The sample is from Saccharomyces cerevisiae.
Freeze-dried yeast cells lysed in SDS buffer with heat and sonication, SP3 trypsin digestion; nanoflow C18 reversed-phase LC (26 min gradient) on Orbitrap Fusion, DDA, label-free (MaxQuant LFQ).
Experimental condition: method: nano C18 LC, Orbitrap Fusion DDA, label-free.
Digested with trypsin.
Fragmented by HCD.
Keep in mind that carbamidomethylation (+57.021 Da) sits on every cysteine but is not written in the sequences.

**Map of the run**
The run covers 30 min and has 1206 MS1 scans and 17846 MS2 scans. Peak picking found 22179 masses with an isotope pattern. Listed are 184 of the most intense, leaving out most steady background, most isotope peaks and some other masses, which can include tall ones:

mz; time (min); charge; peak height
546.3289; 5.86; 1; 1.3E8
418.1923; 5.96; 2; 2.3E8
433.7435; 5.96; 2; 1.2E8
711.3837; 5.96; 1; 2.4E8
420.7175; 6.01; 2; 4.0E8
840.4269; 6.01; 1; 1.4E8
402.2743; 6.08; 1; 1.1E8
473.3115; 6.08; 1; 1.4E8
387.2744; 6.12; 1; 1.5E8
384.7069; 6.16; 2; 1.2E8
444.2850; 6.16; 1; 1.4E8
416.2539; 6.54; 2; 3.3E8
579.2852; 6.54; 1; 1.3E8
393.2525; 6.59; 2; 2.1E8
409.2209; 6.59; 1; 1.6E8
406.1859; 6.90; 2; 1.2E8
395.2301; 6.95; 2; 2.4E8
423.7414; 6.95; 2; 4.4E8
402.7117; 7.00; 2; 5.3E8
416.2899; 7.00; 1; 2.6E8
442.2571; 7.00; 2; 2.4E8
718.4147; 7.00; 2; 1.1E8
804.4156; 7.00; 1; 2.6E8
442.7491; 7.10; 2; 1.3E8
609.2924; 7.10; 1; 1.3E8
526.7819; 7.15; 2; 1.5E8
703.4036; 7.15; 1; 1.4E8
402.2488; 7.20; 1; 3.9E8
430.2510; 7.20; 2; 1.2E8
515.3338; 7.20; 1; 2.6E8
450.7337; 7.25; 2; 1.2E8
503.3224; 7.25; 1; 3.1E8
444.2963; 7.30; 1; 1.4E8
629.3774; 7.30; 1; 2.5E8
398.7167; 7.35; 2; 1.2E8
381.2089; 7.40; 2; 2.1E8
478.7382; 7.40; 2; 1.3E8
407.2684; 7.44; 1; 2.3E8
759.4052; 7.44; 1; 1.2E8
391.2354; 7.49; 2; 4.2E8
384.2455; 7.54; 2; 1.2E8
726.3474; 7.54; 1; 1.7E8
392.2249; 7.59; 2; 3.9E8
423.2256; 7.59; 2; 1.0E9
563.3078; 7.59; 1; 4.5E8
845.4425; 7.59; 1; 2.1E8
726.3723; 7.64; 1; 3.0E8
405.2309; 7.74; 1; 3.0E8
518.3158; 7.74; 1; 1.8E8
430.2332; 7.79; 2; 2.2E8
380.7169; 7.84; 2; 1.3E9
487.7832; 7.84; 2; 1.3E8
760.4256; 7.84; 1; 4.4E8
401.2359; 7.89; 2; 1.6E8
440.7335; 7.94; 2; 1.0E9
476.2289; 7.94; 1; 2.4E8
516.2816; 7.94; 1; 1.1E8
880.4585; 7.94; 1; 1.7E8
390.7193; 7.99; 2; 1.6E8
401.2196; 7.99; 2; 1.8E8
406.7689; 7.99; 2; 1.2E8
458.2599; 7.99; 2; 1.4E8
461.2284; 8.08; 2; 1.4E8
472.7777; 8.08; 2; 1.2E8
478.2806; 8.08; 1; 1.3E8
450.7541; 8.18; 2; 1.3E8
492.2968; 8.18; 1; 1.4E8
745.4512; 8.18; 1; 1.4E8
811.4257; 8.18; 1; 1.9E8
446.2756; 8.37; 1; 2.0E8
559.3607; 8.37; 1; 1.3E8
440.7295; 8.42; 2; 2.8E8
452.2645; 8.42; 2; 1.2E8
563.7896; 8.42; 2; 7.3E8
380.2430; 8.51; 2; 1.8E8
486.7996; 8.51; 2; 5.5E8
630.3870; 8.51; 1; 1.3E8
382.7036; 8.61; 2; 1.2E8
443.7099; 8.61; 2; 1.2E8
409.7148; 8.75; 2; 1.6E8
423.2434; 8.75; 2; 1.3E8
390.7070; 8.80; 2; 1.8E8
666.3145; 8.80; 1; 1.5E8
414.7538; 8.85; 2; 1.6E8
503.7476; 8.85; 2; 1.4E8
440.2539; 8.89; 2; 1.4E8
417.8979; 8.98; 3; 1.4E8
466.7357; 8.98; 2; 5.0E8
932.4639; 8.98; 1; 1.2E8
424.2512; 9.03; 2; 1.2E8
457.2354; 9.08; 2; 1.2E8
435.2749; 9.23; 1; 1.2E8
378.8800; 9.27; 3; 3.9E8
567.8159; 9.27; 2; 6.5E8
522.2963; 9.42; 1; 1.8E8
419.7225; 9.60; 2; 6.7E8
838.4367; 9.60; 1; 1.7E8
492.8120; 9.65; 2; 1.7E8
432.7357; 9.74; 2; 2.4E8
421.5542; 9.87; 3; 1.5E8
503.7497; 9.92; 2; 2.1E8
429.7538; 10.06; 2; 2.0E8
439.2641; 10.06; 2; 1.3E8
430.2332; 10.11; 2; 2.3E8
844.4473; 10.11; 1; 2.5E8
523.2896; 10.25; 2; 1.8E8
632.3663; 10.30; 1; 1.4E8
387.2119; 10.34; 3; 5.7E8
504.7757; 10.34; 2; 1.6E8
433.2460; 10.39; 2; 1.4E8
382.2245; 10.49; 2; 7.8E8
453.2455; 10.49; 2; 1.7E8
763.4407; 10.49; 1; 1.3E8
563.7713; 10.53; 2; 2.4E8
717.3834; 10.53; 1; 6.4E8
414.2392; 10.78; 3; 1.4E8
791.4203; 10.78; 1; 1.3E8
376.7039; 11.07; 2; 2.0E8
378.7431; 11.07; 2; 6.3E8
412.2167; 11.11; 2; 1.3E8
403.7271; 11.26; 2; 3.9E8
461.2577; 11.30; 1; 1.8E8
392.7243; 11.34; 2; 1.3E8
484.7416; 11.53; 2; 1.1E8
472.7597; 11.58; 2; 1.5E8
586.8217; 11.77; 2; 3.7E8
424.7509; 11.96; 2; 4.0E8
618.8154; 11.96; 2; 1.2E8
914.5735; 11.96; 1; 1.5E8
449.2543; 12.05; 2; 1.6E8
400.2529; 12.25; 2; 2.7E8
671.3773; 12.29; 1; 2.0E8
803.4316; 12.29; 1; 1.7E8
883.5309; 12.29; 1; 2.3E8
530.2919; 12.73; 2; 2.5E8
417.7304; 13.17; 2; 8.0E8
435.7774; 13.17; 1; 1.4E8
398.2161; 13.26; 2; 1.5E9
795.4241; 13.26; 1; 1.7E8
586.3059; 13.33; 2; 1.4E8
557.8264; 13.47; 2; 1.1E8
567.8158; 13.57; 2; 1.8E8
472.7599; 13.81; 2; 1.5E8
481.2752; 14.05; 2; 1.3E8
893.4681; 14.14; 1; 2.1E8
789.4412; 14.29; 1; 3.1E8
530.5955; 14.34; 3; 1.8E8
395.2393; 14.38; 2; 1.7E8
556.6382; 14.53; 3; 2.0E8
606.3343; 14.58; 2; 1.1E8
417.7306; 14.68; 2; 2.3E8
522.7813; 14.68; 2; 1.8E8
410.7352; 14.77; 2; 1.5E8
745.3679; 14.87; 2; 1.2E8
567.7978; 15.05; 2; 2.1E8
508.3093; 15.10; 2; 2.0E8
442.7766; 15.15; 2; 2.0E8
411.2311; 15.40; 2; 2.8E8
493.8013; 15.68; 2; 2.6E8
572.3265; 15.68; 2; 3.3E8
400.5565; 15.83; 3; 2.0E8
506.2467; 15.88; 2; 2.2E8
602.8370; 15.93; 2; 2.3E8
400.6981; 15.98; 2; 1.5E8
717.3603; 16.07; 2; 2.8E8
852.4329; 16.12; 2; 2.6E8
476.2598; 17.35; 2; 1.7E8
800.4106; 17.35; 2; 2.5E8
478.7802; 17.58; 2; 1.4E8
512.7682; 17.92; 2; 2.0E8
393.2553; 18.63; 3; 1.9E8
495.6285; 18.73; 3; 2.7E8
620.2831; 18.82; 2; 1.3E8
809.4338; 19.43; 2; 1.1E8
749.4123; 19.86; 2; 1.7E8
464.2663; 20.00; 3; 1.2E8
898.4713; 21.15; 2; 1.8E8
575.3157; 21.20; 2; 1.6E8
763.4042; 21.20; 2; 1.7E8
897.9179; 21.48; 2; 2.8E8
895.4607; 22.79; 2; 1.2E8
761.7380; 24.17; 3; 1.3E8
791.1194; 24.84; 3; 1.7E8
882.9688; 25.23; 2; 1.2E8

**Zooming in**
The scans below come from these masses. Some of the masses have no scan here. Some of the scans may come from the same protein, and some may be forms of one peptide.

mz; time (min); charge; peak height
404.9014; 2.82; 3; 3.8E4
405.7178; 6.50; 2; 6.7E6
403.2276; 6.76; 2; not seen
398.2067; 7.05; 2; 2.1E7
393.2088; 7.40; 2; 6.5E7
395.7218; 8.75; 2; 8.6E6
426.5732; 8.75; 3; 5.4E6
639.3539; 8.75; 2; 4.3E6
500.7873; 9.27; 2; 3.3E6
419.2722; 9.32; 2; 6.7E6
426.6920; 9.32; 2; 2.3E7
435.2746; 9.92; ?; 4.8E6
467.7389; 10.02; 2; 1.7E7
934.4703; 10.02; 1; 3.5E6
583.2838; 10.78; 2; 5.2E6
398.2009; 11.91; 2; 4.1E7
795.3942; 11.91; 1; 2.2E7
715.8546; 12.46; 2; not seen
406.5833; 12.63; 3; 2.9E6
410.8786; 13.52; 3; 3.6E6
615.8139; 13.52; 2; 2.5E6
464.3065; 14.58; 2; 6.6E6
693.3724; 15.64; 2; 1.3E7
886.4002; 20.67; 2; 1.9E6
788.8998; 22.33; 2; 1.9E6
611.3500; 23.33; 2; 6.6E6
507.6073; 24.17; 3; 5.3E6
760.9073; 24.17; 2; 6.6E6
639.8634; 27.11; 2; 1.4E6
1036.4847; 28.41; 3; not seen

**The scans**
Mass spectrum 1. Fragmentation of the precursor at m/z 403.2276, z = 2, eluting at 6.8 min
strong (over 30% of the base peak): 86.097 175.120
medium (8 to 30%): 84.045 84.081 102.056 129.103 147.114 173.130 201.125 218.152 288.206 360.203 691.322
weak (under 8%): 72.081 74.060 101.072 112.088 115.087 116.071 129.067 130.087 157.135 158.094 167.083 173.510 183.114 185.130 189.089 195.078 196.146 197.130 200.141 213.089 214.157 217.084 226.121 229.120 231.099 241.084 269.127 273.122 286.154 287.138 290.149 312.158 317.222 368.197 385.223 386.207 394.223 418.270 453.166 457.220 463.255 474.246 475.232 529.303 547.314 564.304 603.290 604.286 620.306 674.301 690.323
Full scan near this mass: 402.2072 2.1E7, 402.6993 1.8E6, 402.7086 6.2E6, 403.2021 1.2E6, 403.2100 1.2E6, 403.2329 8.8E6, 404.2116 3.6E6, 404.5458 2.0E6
Best candidate: QITGSTAK (fairly confident, 95%)
Fragment assignments:
86.097,L/I immonium
129.103,y1-18
84.045,Q-17 immonium
218.152,y2
147.114,y1
201.125,y2-17
84.081,K-17 immonium
130.087,y1-17
74.060,T immonium
564.304,y6
463.255,y5
200.141,y2-18
101.072,a1
394.223,prec-18(2+)
214.157,a2

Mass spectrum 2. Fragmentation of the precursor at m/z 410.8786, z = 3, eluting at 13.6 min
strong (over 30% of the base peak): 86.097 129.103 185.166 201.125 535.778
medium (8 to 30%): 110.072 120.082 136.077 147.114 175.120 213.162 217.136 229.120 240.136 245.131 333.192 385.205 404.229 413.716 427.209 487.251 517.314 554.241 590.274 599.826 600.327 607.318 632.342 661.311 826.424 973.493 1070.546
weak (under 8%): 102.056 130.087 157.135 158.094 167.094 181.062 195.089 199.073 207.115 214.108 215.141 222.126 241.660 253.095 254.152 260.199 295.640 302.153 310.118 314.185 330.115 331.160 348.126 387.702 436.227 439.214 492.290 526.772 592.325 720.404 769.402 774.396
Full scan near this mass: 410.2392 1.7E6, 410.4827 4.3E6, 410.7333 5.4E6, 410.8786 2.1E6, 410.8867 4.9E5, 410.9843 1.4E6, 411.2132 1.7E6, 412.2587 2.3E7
Best candidate: EDIVLAYHDR (confident, 99%)
Fragment assignments:
86.097,L/I immonium
175.120,y1
661.311,y5
110.072,H immonium
590.274,y4
427.209,y3
136.077,Y immonium
774.396,y6
387.702,y6(2+)
331.160,y5(2+)
295.640,y4(2+)
102.056,a1
158.094,y1-17
214.108,y3(2+)

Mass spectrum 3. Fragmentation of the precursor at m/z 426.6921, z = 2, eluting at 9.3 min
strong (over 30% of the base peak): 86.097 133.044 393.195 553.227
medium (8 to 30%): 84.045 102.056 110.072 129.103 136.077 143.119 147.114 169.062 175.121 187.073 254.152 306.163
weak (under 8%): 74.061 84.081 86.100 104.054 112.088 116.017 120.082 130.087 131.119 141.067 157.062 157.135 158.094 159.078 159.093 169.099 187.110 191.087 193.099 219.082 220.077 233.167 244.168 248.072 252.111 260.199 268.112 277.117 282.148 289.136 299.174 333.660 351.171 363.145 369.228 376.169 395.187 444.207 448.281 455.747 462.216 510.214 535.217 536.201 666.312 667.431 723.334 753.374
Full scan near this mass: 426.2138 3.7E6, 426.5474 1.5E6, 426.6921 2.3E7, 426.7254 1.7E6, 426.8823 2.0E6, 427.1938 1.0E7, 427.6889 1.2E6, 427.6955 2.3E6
Best candidate: EGICSMR (confident, 99%)
Fragment assignments:
86.097,L/I immonium
553.227,y4
393.195,y3
133.044,C(cam) immonium
175.121,y1
84.045,E-18 immonium
169.062,b2-18
306.163,y2
102.056,a1
187.073,b2
277.117,y4(2+)
536.201,y4-17
723.334,y6
666.312,y5
289.136,y2-17
282.148,b3-18
158.094,y1-17
248.072,int. CS
159.078,a2
191.087,int. SM-28
376.169,y3-17
104.054,M immonium
535.217,y4-18
268.112,y4-18(2+)
220.077,int. CS-28
219.082,int. SM
112.088,R-17 immonium
333.660,y5(2+)

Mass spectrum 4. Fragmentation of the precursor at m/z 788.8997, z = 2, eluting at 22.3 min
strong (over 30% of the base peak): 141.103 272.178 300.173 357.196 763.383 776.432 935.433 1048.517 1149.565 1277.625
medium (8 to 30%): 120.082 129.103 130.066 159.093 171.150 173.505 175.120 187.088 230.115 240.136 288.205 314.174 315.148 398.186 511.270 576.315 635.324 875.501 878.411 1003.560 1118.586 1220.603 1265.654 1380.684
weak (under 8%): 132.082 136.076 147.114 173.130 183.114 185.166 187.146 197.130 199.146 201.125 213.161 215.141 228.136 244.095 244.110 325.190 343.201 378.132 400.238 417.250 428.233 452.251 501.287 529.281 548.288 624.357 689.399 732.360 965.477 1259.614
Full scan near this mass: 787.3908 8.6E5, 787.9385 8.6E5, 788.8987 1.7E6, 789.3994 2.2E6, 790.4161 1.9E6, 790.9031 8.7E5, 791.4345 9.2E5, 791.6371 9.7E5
Best candidate: LWGATIGDQSMELR (confident, 99%)
Fragment assignments:
935.433,y8
1277.625,y12
1149.565,y10
272.178,a2
1048.517,y9
300.173,b2
357.196,b3
763.383,y6
288.205,y2
175.120,y1
159.093,W immonium
878.411,y7
1220.603,y11
511.270,b5-18
635.324,y5
230.115,int. GAT
315.148,int. WGA
244.110,int. WG
529.281,b5
1259.614,y12-18
428.233,b4
215.141,int. TI
501.287,a5
187.146,int. TI-28
343.201,int. GATI
417.250,y3
624.357,b6-18
244.095,int. DQ
197.130,int. TI-18
732.360,y13(2+)
548.288,y4
400.238,a4

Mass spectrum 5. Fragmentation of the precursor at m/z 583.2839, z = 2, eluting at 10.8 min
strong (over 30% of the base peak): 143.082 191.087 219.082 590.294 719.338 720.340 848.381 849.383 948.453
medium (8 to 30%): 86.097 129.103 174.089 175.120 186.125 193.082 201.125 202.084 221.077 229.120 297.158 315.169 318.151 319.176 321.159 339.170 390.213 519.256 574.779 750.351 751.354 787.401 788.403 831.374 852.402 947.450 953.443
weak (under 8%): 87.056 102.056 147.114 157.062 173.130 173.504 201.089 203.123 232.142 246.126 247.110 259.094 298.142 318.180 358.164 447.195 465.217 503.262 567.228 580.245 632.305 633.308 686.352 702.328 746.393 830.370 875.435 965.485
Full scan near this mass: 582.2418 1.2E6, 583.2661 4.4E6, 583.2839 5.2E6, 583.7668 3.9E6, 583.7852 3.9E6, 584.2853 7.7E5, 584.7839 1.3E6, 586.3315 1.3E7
Best candidate: NSLTGLDM[Oxidation]GGGK (confident, 99%)
Fragment assignments:
848.381,b8
947.450,y10-17
86.097,L/I immonium
202.084,b2
315.169,b3
174.089,a2
186.125,y2-18
750.351,y8
297.158,b3-18
787.401,y9-64
129.103,y1-18
686.352,y8-64
298.142,b3-17
147.114,y1
465.217,y5
318.180,y4
87.056,a1
580.245,y6

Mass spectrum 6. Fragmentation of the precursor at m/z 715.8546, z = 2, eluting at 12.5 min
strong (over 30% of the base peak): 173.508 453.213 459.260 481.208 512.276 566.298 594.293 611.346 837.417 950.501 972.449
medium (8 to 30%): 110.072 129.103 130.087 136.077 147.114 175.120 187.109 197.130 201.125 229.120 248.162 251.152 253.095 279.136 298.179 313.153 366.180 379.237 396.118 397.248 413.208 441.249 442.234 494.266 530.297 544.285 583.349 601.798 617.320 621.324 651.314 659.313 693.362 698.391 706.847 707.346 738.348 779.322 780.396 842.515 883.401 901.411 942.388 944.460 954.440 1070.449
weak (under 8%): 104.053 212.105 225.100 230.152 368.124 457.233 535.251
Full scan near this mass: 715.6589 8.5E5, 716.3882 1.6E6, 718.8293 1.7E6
Best candidate: IDDHLGSYAPNTK (confident, 99%)
Fragment assignments:
837.417,y8
459.260,y4
481.208,b4
972.449,b9
950.501,y9
453.213,a4
594.293,b5
566.298,a5
601.798,y11(2+)
129.103,y1-18
248.162,y2
530.297,y5
147.114,y1
544.285,y10(2+)
707.346,prec-17(2+)
110.072,H immonium
253.095,int. DH
706.847,prec-18(2+)
659.313,y12(2+)
901.411,b8
883.401,b8-18
229.120,b2
780.396,y7
442.234,y4-17
651.314,b6
313.153,int. PNT
954.440,b9-18
693.362,y6
201.125,a2
251.152,int. HL
738.348,b7
441.249,y4-18
366.180,int. DHL
136.077,Y immonium
130.087,y1-17
944.460,a9
535.251,b10(2+)
212.105,int. PN
225.100,int. DH-28
368.124,int. DDH
230.152,y2-18

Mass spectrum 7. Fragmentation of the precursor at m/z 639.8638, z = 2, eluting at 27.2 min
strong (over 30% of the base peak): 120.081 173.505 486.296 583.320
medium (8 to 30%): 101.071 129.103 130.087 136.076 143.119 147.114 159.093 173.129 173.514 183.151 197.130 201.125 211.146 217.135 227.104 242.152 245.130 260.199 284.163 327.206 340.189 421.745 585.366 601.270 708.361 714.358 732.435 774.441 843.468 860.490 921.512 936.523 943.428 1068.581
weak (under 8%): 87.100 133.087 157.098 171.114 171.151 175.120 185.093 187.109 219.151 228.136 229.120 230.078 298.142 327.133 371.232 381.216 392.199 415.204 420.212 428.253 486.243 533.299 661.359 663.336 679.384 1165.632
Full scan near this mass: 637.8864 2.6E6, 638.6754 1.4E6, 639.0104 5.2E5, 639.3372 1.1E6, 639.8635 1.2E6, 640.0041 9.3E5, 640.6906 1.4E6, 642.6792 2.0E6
Best candidate: LPFFLQLSGEK (confident, 99%)
Fragment assignments:
120.081,F immonium
583.320,y10(2+)
921.512,y8
1068.581,y9
147.114,y1
129.103,y1-18
774.441,y7
101.071,Q immonium
211.146,b2
183.151,a2
130.087,y1-17
661.359,y6
420.212,y4
392.199,int. PFF
533.299,y5
1165.632,y10

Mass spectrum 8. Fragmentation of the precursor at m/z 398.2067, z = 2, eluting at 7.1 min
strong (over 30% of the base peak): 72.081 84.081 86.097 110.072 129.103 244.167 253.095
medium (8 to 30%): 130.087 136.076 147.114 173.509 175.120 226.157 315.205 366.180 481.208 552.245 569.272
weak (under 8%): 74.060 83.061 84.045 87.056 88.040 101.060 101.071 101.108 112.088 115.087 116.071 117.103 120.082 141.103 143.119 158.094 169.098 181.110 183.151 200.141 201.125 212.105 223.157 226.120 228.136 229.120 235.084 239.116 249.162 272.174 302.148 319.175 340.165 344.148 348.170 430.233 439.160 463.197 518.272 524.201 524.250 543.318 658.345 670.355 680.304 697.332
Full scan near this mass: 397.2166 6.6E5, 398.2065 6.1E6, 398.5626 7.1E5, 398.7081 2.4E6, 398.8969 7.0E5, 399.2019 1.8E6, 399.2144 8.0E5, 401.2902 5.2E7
Best candidate: HDIDAPK (confident, 99%)
Fragment assignments:
110.072,H immonium
129.103,y1-18
84.081,K-17 immonium
244.167,y2
86.097,L/I immonium
253.095,b2
147.114,y1
481.208,b4
552.245,b5
130.087,y1-17
226.157,y2-18
315.205,y3
366.180,b3
524.250,a5
658.345,y6
344.148,int. DID
348.170,b3-18
101.108,K immonium
229.120,int. DI
141.103,int. AP-28
201.125,int. DI-28
543.318,y5
235.084,b2-18
169.098,int. AP
430.233,y4
88.040,D immonium
463.197,b4-18

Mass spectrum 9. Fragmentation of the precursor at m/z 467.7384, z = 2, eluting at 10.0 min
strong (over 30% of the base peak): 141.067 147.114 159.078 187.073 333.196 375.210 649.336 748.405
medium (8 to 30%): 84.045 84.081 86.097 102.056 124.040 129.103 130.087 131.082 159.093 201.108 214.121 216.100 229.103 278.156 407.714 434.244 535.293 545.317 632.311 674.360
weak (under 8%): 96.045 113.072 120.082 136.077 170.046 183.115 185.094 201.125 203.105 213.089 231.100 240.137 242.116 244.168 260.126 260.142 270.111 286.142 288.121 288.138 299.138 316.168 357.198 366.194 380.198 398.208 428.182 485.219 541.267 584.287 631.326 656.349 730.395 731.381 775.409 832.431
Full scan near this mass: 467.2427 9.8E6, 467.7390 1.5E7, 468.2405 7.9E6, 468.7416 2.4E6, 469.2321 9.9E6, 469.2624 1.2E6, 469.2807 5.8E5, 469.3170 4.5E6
Best candidate: GEVNTTWK (confident, 99%)
Fragment assignments:
159.078,a2
187.073,b2
649.336,y5
748.405,y6
147.114,y1
333.196,y2
535.293,y4
102.056,E immonium
129.103,y1-18
130.087,y1-17
434.244,y3
84.081,K-17 immonium
84.045,E-18 immonium
214.121,int. VN
632.311,y5-17
159.093,W immonium
216.100,int. NT
203.105,int. TT
316.168,y2-17
631.326,y5-18
288.138,int. TW
185.094,int. TT-18
260.142,int. TW-28
731.381,y6-17
286.142,b3
730.395,y6-18
366.194,y6-17(2+)
Likely also present: TGTEGIPMK, 2+, precursor 467.24. Ions: b3 260.126, y2 278.156, y3 375.210, y5 545.317, y6 674.360, y7 775.409, y8 832.431

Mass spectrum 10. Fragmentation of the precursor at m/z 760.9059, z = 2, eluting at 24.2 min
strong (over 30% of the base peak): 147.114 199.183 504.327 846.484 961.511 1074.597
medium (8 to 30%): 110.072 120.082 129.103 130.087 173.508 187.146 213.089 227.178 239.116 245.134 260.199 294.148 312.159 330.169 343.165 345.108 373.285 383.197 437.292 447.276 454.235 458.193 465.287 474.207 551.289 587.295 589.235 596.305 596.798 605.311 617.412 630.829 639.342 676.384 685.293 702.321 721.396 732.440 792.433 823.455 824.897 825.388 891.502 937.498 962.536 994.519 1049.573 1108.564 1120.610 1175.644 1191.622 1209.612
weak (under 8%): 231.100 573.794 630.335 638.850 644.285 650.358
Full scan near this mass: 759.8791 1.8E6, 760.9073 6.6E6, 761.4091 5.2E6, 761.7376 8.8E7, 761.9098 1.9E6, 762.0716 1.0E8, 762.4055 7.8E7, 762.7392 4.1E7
Best candidate: ETVAASAVAAVFEQK (confident, 99%)
Fragment assignments:
147.114,y1
312.159,b3-18
1049.573,y10
792.433,y7
551.289,y4
1120.610,y11
130.087,y1-17
213.089,b2-18
891.502,y8
383.197,b4-18
962.536,y9
721.396,y6
129.103,y1-18
330.169,b3
120.082,F immonium
454.235,b5-18
231.100,b2
650.358,y5

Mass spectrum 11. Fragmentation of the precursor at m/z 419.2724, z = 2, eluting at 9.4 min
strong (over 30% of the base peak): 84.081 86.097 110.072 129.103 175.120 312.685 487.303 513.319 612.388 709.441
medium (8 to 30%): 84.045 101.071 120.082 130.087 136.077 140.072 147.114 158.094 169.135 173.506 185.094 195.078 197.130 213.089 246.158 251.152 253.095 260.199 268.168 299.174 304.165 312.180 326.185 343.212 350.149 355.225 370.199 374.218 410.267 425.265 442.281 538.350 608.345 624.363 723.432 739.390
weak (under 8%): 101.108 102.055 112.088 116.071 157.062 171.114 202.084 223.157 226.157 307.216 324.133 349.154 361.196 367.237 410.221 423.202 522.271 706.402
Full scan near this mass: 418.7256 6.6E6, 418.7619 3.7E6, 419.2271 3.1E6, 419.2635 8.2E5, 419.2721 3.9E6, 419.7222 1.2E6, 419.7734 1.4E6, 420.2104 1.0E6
Best candidate: KPVAVPAR (confident, 99%)
Fragment assignments:
84.081,K-17 immonium
709.441,y7
175.120,y1
513.319,y5
612.388,y6
355.225,y7(2+)
343.212,y3
326.185,y3-17
410.267,prec-18(2+)
158.094,y1-17
442.281,y4
268.168,int. PVA
246.158,y2
307.216,b3-18
226.157,b2
101.108,a1
367.237,int. PVAV
112.088,R-17 immonium

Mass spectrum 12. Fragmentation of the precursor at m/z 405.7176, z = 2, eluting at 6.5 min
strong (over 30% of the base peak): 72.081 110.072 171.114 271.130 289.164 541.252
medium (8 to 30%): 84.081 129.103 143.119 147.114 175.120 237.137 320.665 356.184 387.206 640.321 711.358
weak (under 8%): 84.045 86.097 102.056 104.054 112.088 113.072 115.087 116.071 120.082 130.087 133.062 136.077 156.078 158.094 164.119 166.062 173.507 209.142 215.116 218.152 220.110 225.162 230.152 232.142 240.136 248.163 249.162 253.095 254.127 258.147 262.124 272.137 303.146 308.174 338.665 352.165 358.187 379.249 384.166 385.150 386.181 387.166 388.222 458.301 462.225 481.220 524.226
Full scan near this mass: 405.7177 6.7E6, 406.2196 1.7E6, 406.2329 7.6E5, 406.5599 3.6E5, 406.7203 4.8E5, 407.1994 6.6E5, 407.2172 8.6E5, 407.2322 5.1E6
Best candidate: VAVHN[Deamidated]GGR (confident, 99%)
Fragment assignments:
271.130,y5(2+)
72.081,V immonium
289.164,y3
541.252,y5
110.072,H immonium
171.114,b2
143.119,a2
320.665,y6(2+)
640.321,y6
356.184,y7(2+)
175.120,y1
237.137,int. VH
711.358,y7
253.095,int. HN[Deamidated]
387.166,y4-17
158.094,y1-17
209.142,int. VH-28
308.174,int. AVH
524.226,y5-17
112.088,R-17 immonium
386.181,y4-18
272.137,y3-17
352.165,int. VHN[Deamidated]
215.116,y2-17
232.142,y2

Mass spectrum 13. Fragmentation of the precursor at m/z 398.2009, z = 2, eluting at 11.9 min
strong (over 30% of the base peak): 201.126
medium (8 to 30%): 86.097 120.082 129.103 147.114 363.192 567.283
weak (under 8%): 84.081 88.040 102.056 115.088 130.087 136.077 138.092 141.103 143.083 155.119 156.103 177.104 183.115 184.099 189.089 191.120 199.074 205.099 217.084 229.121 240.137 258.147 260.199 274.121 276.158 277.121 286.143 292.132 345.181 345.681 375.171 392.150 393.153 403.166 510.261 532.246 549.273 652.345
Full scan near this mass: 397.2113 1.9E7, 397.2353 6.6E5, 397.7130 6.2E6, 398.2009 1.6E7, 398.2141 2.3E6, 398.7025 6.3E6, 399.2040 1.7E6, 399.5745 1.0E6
Best candidate: DLGFSEK (confident, 99%)
Fragment assignments:
201.126,a2
567.283,y5
86.097,L/I immonium
363.192,y3
147.114,y1
120.082,F immonium
129.103,y1-18
258.147,a3
177.104,int. GF-28
130.087,y1-17
276.158,y2
205.099,int. GF
84.081,K-17 immonium
292.132,int. GFS
229.121,b2
274.121,int. GFS-18
510.261,y4
217.084,int. SE
88.040,a1
199.074,int. SE-18
345.181,y3-18
189.089,int. SE-28
549.273,y5-18
102.056,E immonium
286.143,b3

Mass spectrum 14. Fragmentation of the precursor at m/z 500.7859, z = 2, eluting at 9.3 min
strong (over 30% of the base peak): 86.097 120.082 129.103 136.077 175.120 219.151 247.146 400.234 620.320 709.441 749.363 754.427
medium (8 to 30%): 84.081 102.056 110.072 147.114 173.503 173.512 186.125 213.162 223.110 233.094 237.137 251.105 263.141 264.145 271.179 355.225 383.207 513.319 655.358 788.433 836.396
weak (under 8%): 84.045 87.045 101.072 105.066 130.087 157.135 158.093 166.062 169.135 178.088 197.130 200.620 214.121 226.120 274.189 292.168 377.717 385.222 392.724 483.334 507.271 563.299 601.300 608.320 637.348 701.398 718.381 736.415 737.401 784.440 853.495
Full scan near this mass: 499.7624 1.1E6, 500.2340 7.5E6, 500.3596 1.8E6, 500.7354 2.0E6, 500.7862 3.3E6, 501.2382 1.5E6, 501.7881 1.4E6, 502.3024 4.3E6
Best candidate: FVVGVNHTK (confident, 99%)
Fragment assignments:
219.151,a2
120.082,F immonium
129.103,y1-18
754.427,y7
247.146,b2
655.358,y6
84.081,K-17 immonium
110.072,H immonium
147.114,y1
377.717,y7(2+)
736.415,y7-18
737.401,y7-17
637.348,y6-18
130.087,y1-17
385.222,y3
853.495,y8

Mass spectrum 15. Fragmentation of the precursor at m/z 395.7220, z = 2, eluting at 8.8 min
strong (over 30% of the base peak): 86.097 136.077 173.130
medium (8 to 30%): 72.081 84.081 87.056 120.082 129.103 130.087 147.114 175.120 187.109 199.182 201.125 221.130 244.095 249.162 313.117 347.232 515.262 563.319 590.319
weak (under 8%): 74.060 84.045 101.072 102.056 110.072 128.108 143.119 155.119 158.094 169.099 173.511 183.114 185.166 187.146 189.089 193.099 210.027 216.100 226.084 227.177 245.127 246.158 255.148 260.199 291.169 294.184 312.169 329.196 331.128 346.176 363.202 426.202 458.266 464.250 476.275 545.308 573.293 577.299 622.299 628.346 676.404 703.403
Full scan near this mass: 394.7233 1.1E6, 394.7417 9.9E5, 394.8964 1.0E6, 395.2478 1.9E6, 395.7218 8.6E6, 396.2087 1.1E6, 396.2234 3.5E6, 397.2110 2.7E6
Best candidate: SLNESLK (confident, 98%)
Fragment assignments:
86.097,L/I immonium
173.130,a2
590.319,y5
147.114,y1
129.103,y1-18
84.081,K-17 immonium
244.095,int. NE
313.117,int. NES-18
347.232,y3
130.087,y1-17
87.056,N immonium
201.125,b2
260.199,y2
331.128,int. NES
573.293,y5-17
476.275,y4
84.045,E-18 immonium
426.202,b4-18
216.100,int. NE-28
226.084,int. NE-18
458.266,y4-18
102.056,E immonium
183.114,b2-18
703.403,y6

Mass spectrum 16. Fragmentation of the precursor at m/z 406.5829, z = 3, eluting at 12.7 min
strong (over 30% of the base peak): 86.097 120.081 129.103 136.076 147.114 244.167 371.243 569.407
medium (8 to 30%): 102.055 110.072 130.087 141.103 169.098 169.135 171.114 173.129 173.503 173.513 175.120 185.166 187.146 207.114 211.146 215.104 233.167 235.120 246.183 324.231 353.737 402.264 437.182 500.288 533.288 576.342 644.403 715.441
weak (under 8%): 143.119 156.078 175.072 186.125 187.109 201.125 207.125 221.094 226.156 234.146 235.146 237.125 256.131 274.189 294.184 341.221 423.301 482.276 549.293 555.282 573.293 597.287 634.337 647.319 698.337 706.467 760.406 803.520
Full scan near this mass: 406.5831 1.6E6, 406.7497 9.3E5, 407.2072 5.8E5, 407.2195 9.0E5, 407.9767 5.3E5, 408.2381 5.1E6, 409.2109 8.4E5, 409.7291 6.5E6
Best candidate: IVDSPHPLIVK (confident, 99%)
Fragment assignments:
86.097,L/I immonium
129.103,y1-18
147.114,y1
569.407,y5
185.166,a2
130.087,y1-17
110.072,H immonium
353.737,y6(2+)
324.231,int. PLI
246.183,y2
402.264,y7(2+)
437.182,int. DSPH
706.467,y6
803.520,y7
423.301,int. PLIV

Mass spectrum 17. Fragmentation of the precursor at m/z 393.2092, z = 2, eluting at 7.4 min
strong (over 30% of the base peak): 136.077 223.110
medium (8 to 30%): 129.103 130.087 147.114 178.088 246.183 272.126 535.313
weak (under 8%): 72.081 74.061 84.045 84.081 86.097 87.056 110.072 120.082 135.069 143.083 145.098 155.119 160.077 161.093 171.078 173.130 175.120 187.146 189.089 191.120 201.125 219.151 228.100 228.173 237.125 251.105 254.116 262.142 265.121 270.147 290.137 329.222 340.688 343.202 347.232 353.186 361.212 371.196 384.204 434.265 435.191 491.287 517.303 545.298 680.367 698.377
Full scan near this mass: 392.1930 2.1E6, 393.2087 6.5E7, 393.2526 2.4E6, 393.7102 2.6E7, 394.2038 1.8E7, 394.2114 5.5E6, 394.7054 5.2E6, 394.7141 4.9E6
Best candidate: SYTSTVK (confident, 99%)
Fragment assignments:
223.110,a2
136.077,Y immonium
535.313,y5
147.114,y1
272.126,int. TST-18
246.183,y2
129.103,y1-18
130.087,y1-17
74.061,T immonium
84.081,K-17 immonium
434.265,y4
347.232,y3
290.137,int. TST
72.081,V immonium
251.105,b2
173.130,int. TV-28
189.089,int. TS
171.078,int. TS-18
517.303,y5-18
228.173,y2-18
698.377,y6
680.367,y6-18
265.121,int. YT
237.125,int. YT-28
329.222,y3-18
201.125,int. TV
161.093,int. TS-28
384.204,prec-18(2+)
340.688,y6-18(2+)

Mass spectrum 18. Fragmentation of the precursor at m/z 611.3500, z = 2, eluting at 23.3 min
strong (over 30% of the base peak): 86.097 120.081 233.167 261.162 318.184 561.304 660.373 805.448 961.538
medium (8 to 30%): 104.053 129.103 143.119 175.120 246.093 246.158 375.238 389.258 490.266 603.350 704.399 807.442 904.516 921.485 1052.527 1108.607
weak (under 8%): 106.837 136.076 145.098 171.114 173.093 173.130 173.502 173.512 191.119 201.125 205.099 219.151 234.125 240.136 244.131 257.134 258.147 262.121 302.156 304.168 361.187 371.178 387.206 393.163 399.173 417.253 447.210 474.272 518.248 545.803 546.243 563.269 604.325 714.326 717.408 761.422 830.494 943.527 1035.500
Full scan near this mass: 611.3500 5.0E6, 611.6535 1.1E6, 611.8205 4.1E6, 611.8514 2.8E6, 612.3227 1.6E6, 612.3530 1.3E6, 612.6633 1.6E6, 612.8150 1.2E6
Best candidate: LFGVTTLDSIR (confident, 99%)
Fragment assignments:
961.538,y9
805.448,y7
233.167,a2
120.081,F immonium
318.184,b3
261.162,b2
86.097,L/I immonium
704.399,y6
375.238,y3
389.258,a4
1108.607,y10
603.350,y5
175.120,y1
490.266,y4
904.516,y8
205.099,int. FG
201.125,int. VT
304.168,int. FGV
258.147,int. GVT
240.136,int. GVT-18
943.527,y9-18
173.130,int. VT-28
417.253,b4
545.803,y10-18(2+)

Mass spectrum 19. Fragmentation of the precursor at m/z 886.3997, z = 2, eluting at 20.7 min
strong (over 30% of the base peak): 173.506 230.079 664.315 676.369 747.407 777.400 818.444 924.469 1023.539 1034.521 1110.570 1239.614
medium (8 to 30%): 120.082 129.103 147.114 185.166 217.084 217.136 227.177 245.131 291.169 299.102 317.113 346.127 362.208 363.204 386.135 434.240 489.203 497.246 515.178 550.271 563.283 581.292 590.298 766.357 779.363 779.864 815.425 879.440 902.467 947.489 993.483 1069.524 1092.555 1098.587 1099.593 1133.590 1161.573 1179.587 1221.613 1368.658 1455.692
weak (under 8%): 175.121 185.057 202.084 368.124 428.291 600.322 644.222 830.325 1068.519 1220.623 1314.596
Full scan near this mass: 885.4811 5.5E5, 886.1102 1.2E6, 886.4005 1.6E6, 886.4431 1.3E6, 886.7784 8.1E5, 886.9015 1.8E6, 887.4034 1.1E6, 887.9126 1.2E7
Best candidate: DNSSEESVFLNGMAGSK (confident, 99%)
Fragment assignments:
924.469,y9
1110.570,y11
664.315,y7
777.400,y8
1239.614,y12
230.079,b2
1023.539,y10
550.271,y6
362.208,y4
291.169,y3
1092.555,y11-18
1368.658,y13
299.102,b3-18
515.178,b5-18
129.103,y1-18
317.113,b3
217.084,int. SE
1455.692,y14
386.135,b4-18
147.114,y1
120.082,F immonium
1221.613,y12-18
346.127,int. SEE
202.084,a2
830.325,b8-18
644.222,b6-18

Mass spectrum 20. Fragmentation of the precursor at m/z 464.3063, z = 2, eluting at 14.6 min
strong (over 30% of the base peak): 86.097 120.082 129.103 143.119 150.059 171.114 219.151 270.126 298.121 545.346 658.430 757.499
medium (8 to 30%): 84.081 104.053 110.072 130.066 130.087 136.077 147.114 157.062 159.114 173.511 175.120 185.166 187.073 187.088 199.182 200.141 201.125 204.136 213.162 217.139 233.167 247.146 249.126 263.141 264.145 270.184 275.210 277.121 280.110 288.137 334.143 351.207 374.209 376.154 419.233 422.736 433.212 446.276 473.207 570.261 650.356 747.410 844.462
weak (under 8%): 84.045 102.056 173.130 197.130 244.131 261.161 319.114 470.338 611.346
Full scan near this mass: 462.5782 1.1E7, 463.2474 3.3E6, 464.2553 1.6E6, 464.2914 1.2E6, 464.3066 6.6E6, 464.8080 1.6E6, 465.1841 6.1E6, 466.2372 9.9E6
Best candidate: AVVLVATVR (confident, 99%)
Fragment assignments:
86.097,L/I immonium
143.119,a2
545.346,y5
658.430,y6
171.114,b2
757.499,y7
446.276,y4
270.184,b3
175.120,y1

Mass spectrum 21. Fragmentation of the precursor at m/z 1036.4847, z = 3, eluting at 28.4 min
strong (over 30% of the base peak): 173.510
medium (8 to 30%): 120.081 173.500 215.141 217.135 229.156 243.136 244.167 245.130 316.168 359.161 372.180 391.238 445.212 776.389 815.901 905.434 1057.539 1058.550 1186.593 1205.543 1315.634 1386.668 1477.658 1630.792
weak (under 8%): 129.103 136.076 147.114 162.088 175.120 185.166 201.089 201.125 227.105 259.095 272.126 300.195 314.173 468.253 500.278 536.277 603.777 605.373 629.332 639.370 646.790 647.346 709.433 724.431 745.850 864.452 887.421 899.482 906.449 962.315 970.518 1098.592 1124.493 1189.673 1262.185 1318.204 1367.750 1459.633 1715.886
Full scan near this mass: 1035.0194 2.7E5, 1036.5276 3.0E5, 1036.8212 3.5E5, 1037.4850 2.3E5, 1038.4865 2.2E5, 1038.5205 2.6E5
Best candidate: IEEFKEEDNASGQPFAEESSFMTLFPK (confident, 98%)
Fragment assignments:
1630.792,y14
815.901,y14(2+)
244.167,y2
217.135,int. PF-28
391.238,y3
1477.658,b13
243.136,b2
1386.668,y12
445.212,int. PFAE
905.434,b7
245.130,int. PF
1315.634,y11
1186.593,y10
215.141,a2
776.389,b6
120.081,F immonium
1058.550,y9 iso1
316.168,int. PFA
372.180,b3
1057.539,y9
1205.543,b10
970.518,y8
129.103,y1-18
629.332,b5-18
887.421,b7-18
147.114,y1
259.095,int. EE
647.346,b5
605.373,y5
646.790,b11(2+)
201.089,int. AE

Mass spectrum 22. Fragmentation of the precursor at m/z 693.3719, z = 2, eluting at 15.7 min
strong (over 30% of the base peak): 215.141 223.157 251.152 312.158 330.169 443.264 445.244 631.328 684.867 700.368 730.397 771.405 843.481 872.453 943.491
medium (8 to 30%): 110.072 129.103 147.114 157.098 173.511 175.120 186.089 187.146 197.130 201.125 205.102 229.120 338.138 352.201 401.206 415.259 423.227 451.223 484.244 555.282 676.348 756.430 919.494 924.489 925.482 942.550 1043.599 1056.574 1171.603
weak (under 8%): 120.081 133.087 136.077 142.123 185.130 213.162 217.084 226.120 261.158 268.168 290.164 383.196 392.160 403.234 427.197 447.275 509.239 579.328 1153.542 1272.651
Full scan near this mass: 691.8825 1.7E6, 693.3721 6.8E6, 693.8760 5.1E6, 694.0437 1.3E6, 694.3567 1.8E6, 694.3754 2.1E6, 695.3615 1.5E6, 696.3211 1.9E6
Best candidate: ITDIATAPAEIDR (confident, 99%)
Fragment assignments:
700.368,y6
943.491,y9
872.453,y8
330.169,b3
771.405,y7
312.158,b3-18
215.141,b2
175.120,y1
401.206,int. TDIA
187.146,a2
1171.603,y11
201.125,int. DI-28
1056.574,y10
197.130,b2-18
925.482,y9-18
229.120,int. DI
185.130,int. IA
217.084,int. TD
403.234,y3
1272.651,y12

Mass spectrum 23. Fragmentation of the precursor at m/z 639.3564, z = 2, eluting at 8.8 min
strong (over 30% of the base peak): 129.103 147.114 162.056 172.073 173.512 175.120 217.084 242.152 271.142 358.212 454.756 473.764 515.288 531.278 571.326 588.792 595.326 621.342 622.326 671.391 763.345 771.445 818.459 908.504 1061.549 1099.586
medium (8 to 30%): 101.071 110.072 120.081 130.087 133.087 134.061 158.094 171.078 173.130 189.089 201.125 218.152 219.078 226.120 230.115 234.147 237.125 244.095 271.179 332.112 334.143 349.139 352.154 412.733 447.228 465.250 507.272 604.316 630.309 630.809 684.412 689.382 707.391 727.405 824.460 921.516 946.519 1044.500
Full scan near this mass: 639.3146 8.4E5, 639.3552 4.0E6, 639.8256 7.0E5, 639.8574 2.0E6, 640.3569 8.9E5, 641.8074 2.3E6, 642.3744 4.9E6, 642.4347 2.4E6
Best candidate: GNVVHSLPQQAK (confident, 99%)
Fragment assignments:
571.326,y5
271.142,b3
908.504,y8
147.114,y1
172.073,b2
771.445,y7
129.103,y1-18
454.756,y8(2+)
130.087,y1-17
201.125,y2-17
110.072,H immonium
707.391,b7
218.152,y2
684.412,y6
689.382,b7-18
101.071,Q immonium
507.272,b5

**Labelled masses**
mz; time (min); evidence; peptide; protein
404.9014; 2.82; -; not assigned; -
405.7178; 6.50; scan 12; VAVHN[Deamidated]GGR; RPL9A
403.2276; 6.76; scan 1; QITGSTAK; WRS1
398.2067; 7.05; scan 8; HDIDAPK; ASN1 (or a close relative)
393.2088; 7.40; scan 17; SYTSTVK; BGL2
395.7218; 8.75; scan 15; SLNESLK; ARA1
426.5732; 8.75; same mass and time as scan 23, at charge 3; GNVVHSLPQQAK; YGR054W
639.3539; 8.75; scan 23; GNVVHSLPQQAK; YGR054W
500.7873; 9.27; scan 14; FVVGVNHTK; TDH1
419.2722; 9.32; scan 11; KPVAVPAR; PDC1 (or a close relative)
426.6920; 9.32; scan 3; EGICSMR; BGL2
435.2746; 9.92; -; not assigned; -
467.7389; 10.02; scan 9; GEVNTTWK; HRI1
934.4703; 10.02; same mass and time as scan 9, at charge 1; GEVNTTWK; HRI1
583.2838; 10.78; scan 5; NSLTGLDM[Oxidation]GGGK; GDH1
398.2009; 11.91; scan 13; DLGFSEK; MET14
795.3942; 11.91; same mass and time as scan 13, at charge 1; DLGFSEK; MET14
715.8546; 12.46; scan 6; IDDHLGSYAPNTK; RDI1
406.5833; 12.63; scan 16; IVDSPHPLIVK; RFC4
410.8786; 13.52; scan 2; EDIVLAYHDR; ADE6
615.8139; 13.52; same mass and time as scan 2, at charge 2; EDIVLAYHDR; ADE6
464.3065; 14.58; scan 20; AVVLVATVR; ADE3 (or a close relative)
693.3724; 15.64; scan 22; ITDIATAPAEIDR; PDC1
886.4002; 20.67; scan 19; DNSSEESVFLNGMAGSK; ADE6
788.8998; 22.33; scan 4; LWGATIGDQSMELR; DSE4
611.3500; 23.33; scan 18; LFGVTTLDSIR; MDH1
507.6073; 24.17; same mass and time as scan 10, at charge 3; ETVAASAVAAVFEQK; CDC19
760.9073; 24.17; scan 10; ETVAASAVAAVFEQK; CDC19
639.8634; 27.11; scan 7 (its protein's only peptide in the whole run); LPFFLQLSGEK; UTP21 (rests on one peptide)
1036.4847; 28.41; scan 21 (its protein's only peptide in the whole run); IEEFKEEDNASGQPFAEESSFMTLFPK; KRR1 (rests on one peptide)

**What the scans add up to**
- Scans 2 and 19: 2 peptides of Phosphoribosylformylglycinamidine synthase (ADE6, P38972). These scans cover residues 922-931 and 1231-1247 of its 1358 residues.
- Scans 3 and 17: 2 peptides of Glucan 1,3-beta-glucosidase (BGL2, P15703). These scans cover residues 55-61 and 259-265 of its 313 residues.
- Scans 11 and 22: 2 peptides of Pyruvate decarboxylase isozyme 1 (PDC1, P06169). These scans cover residues 139-151 and 345-352 of its 563 residues. 1 of the peptides could also come from a close relative.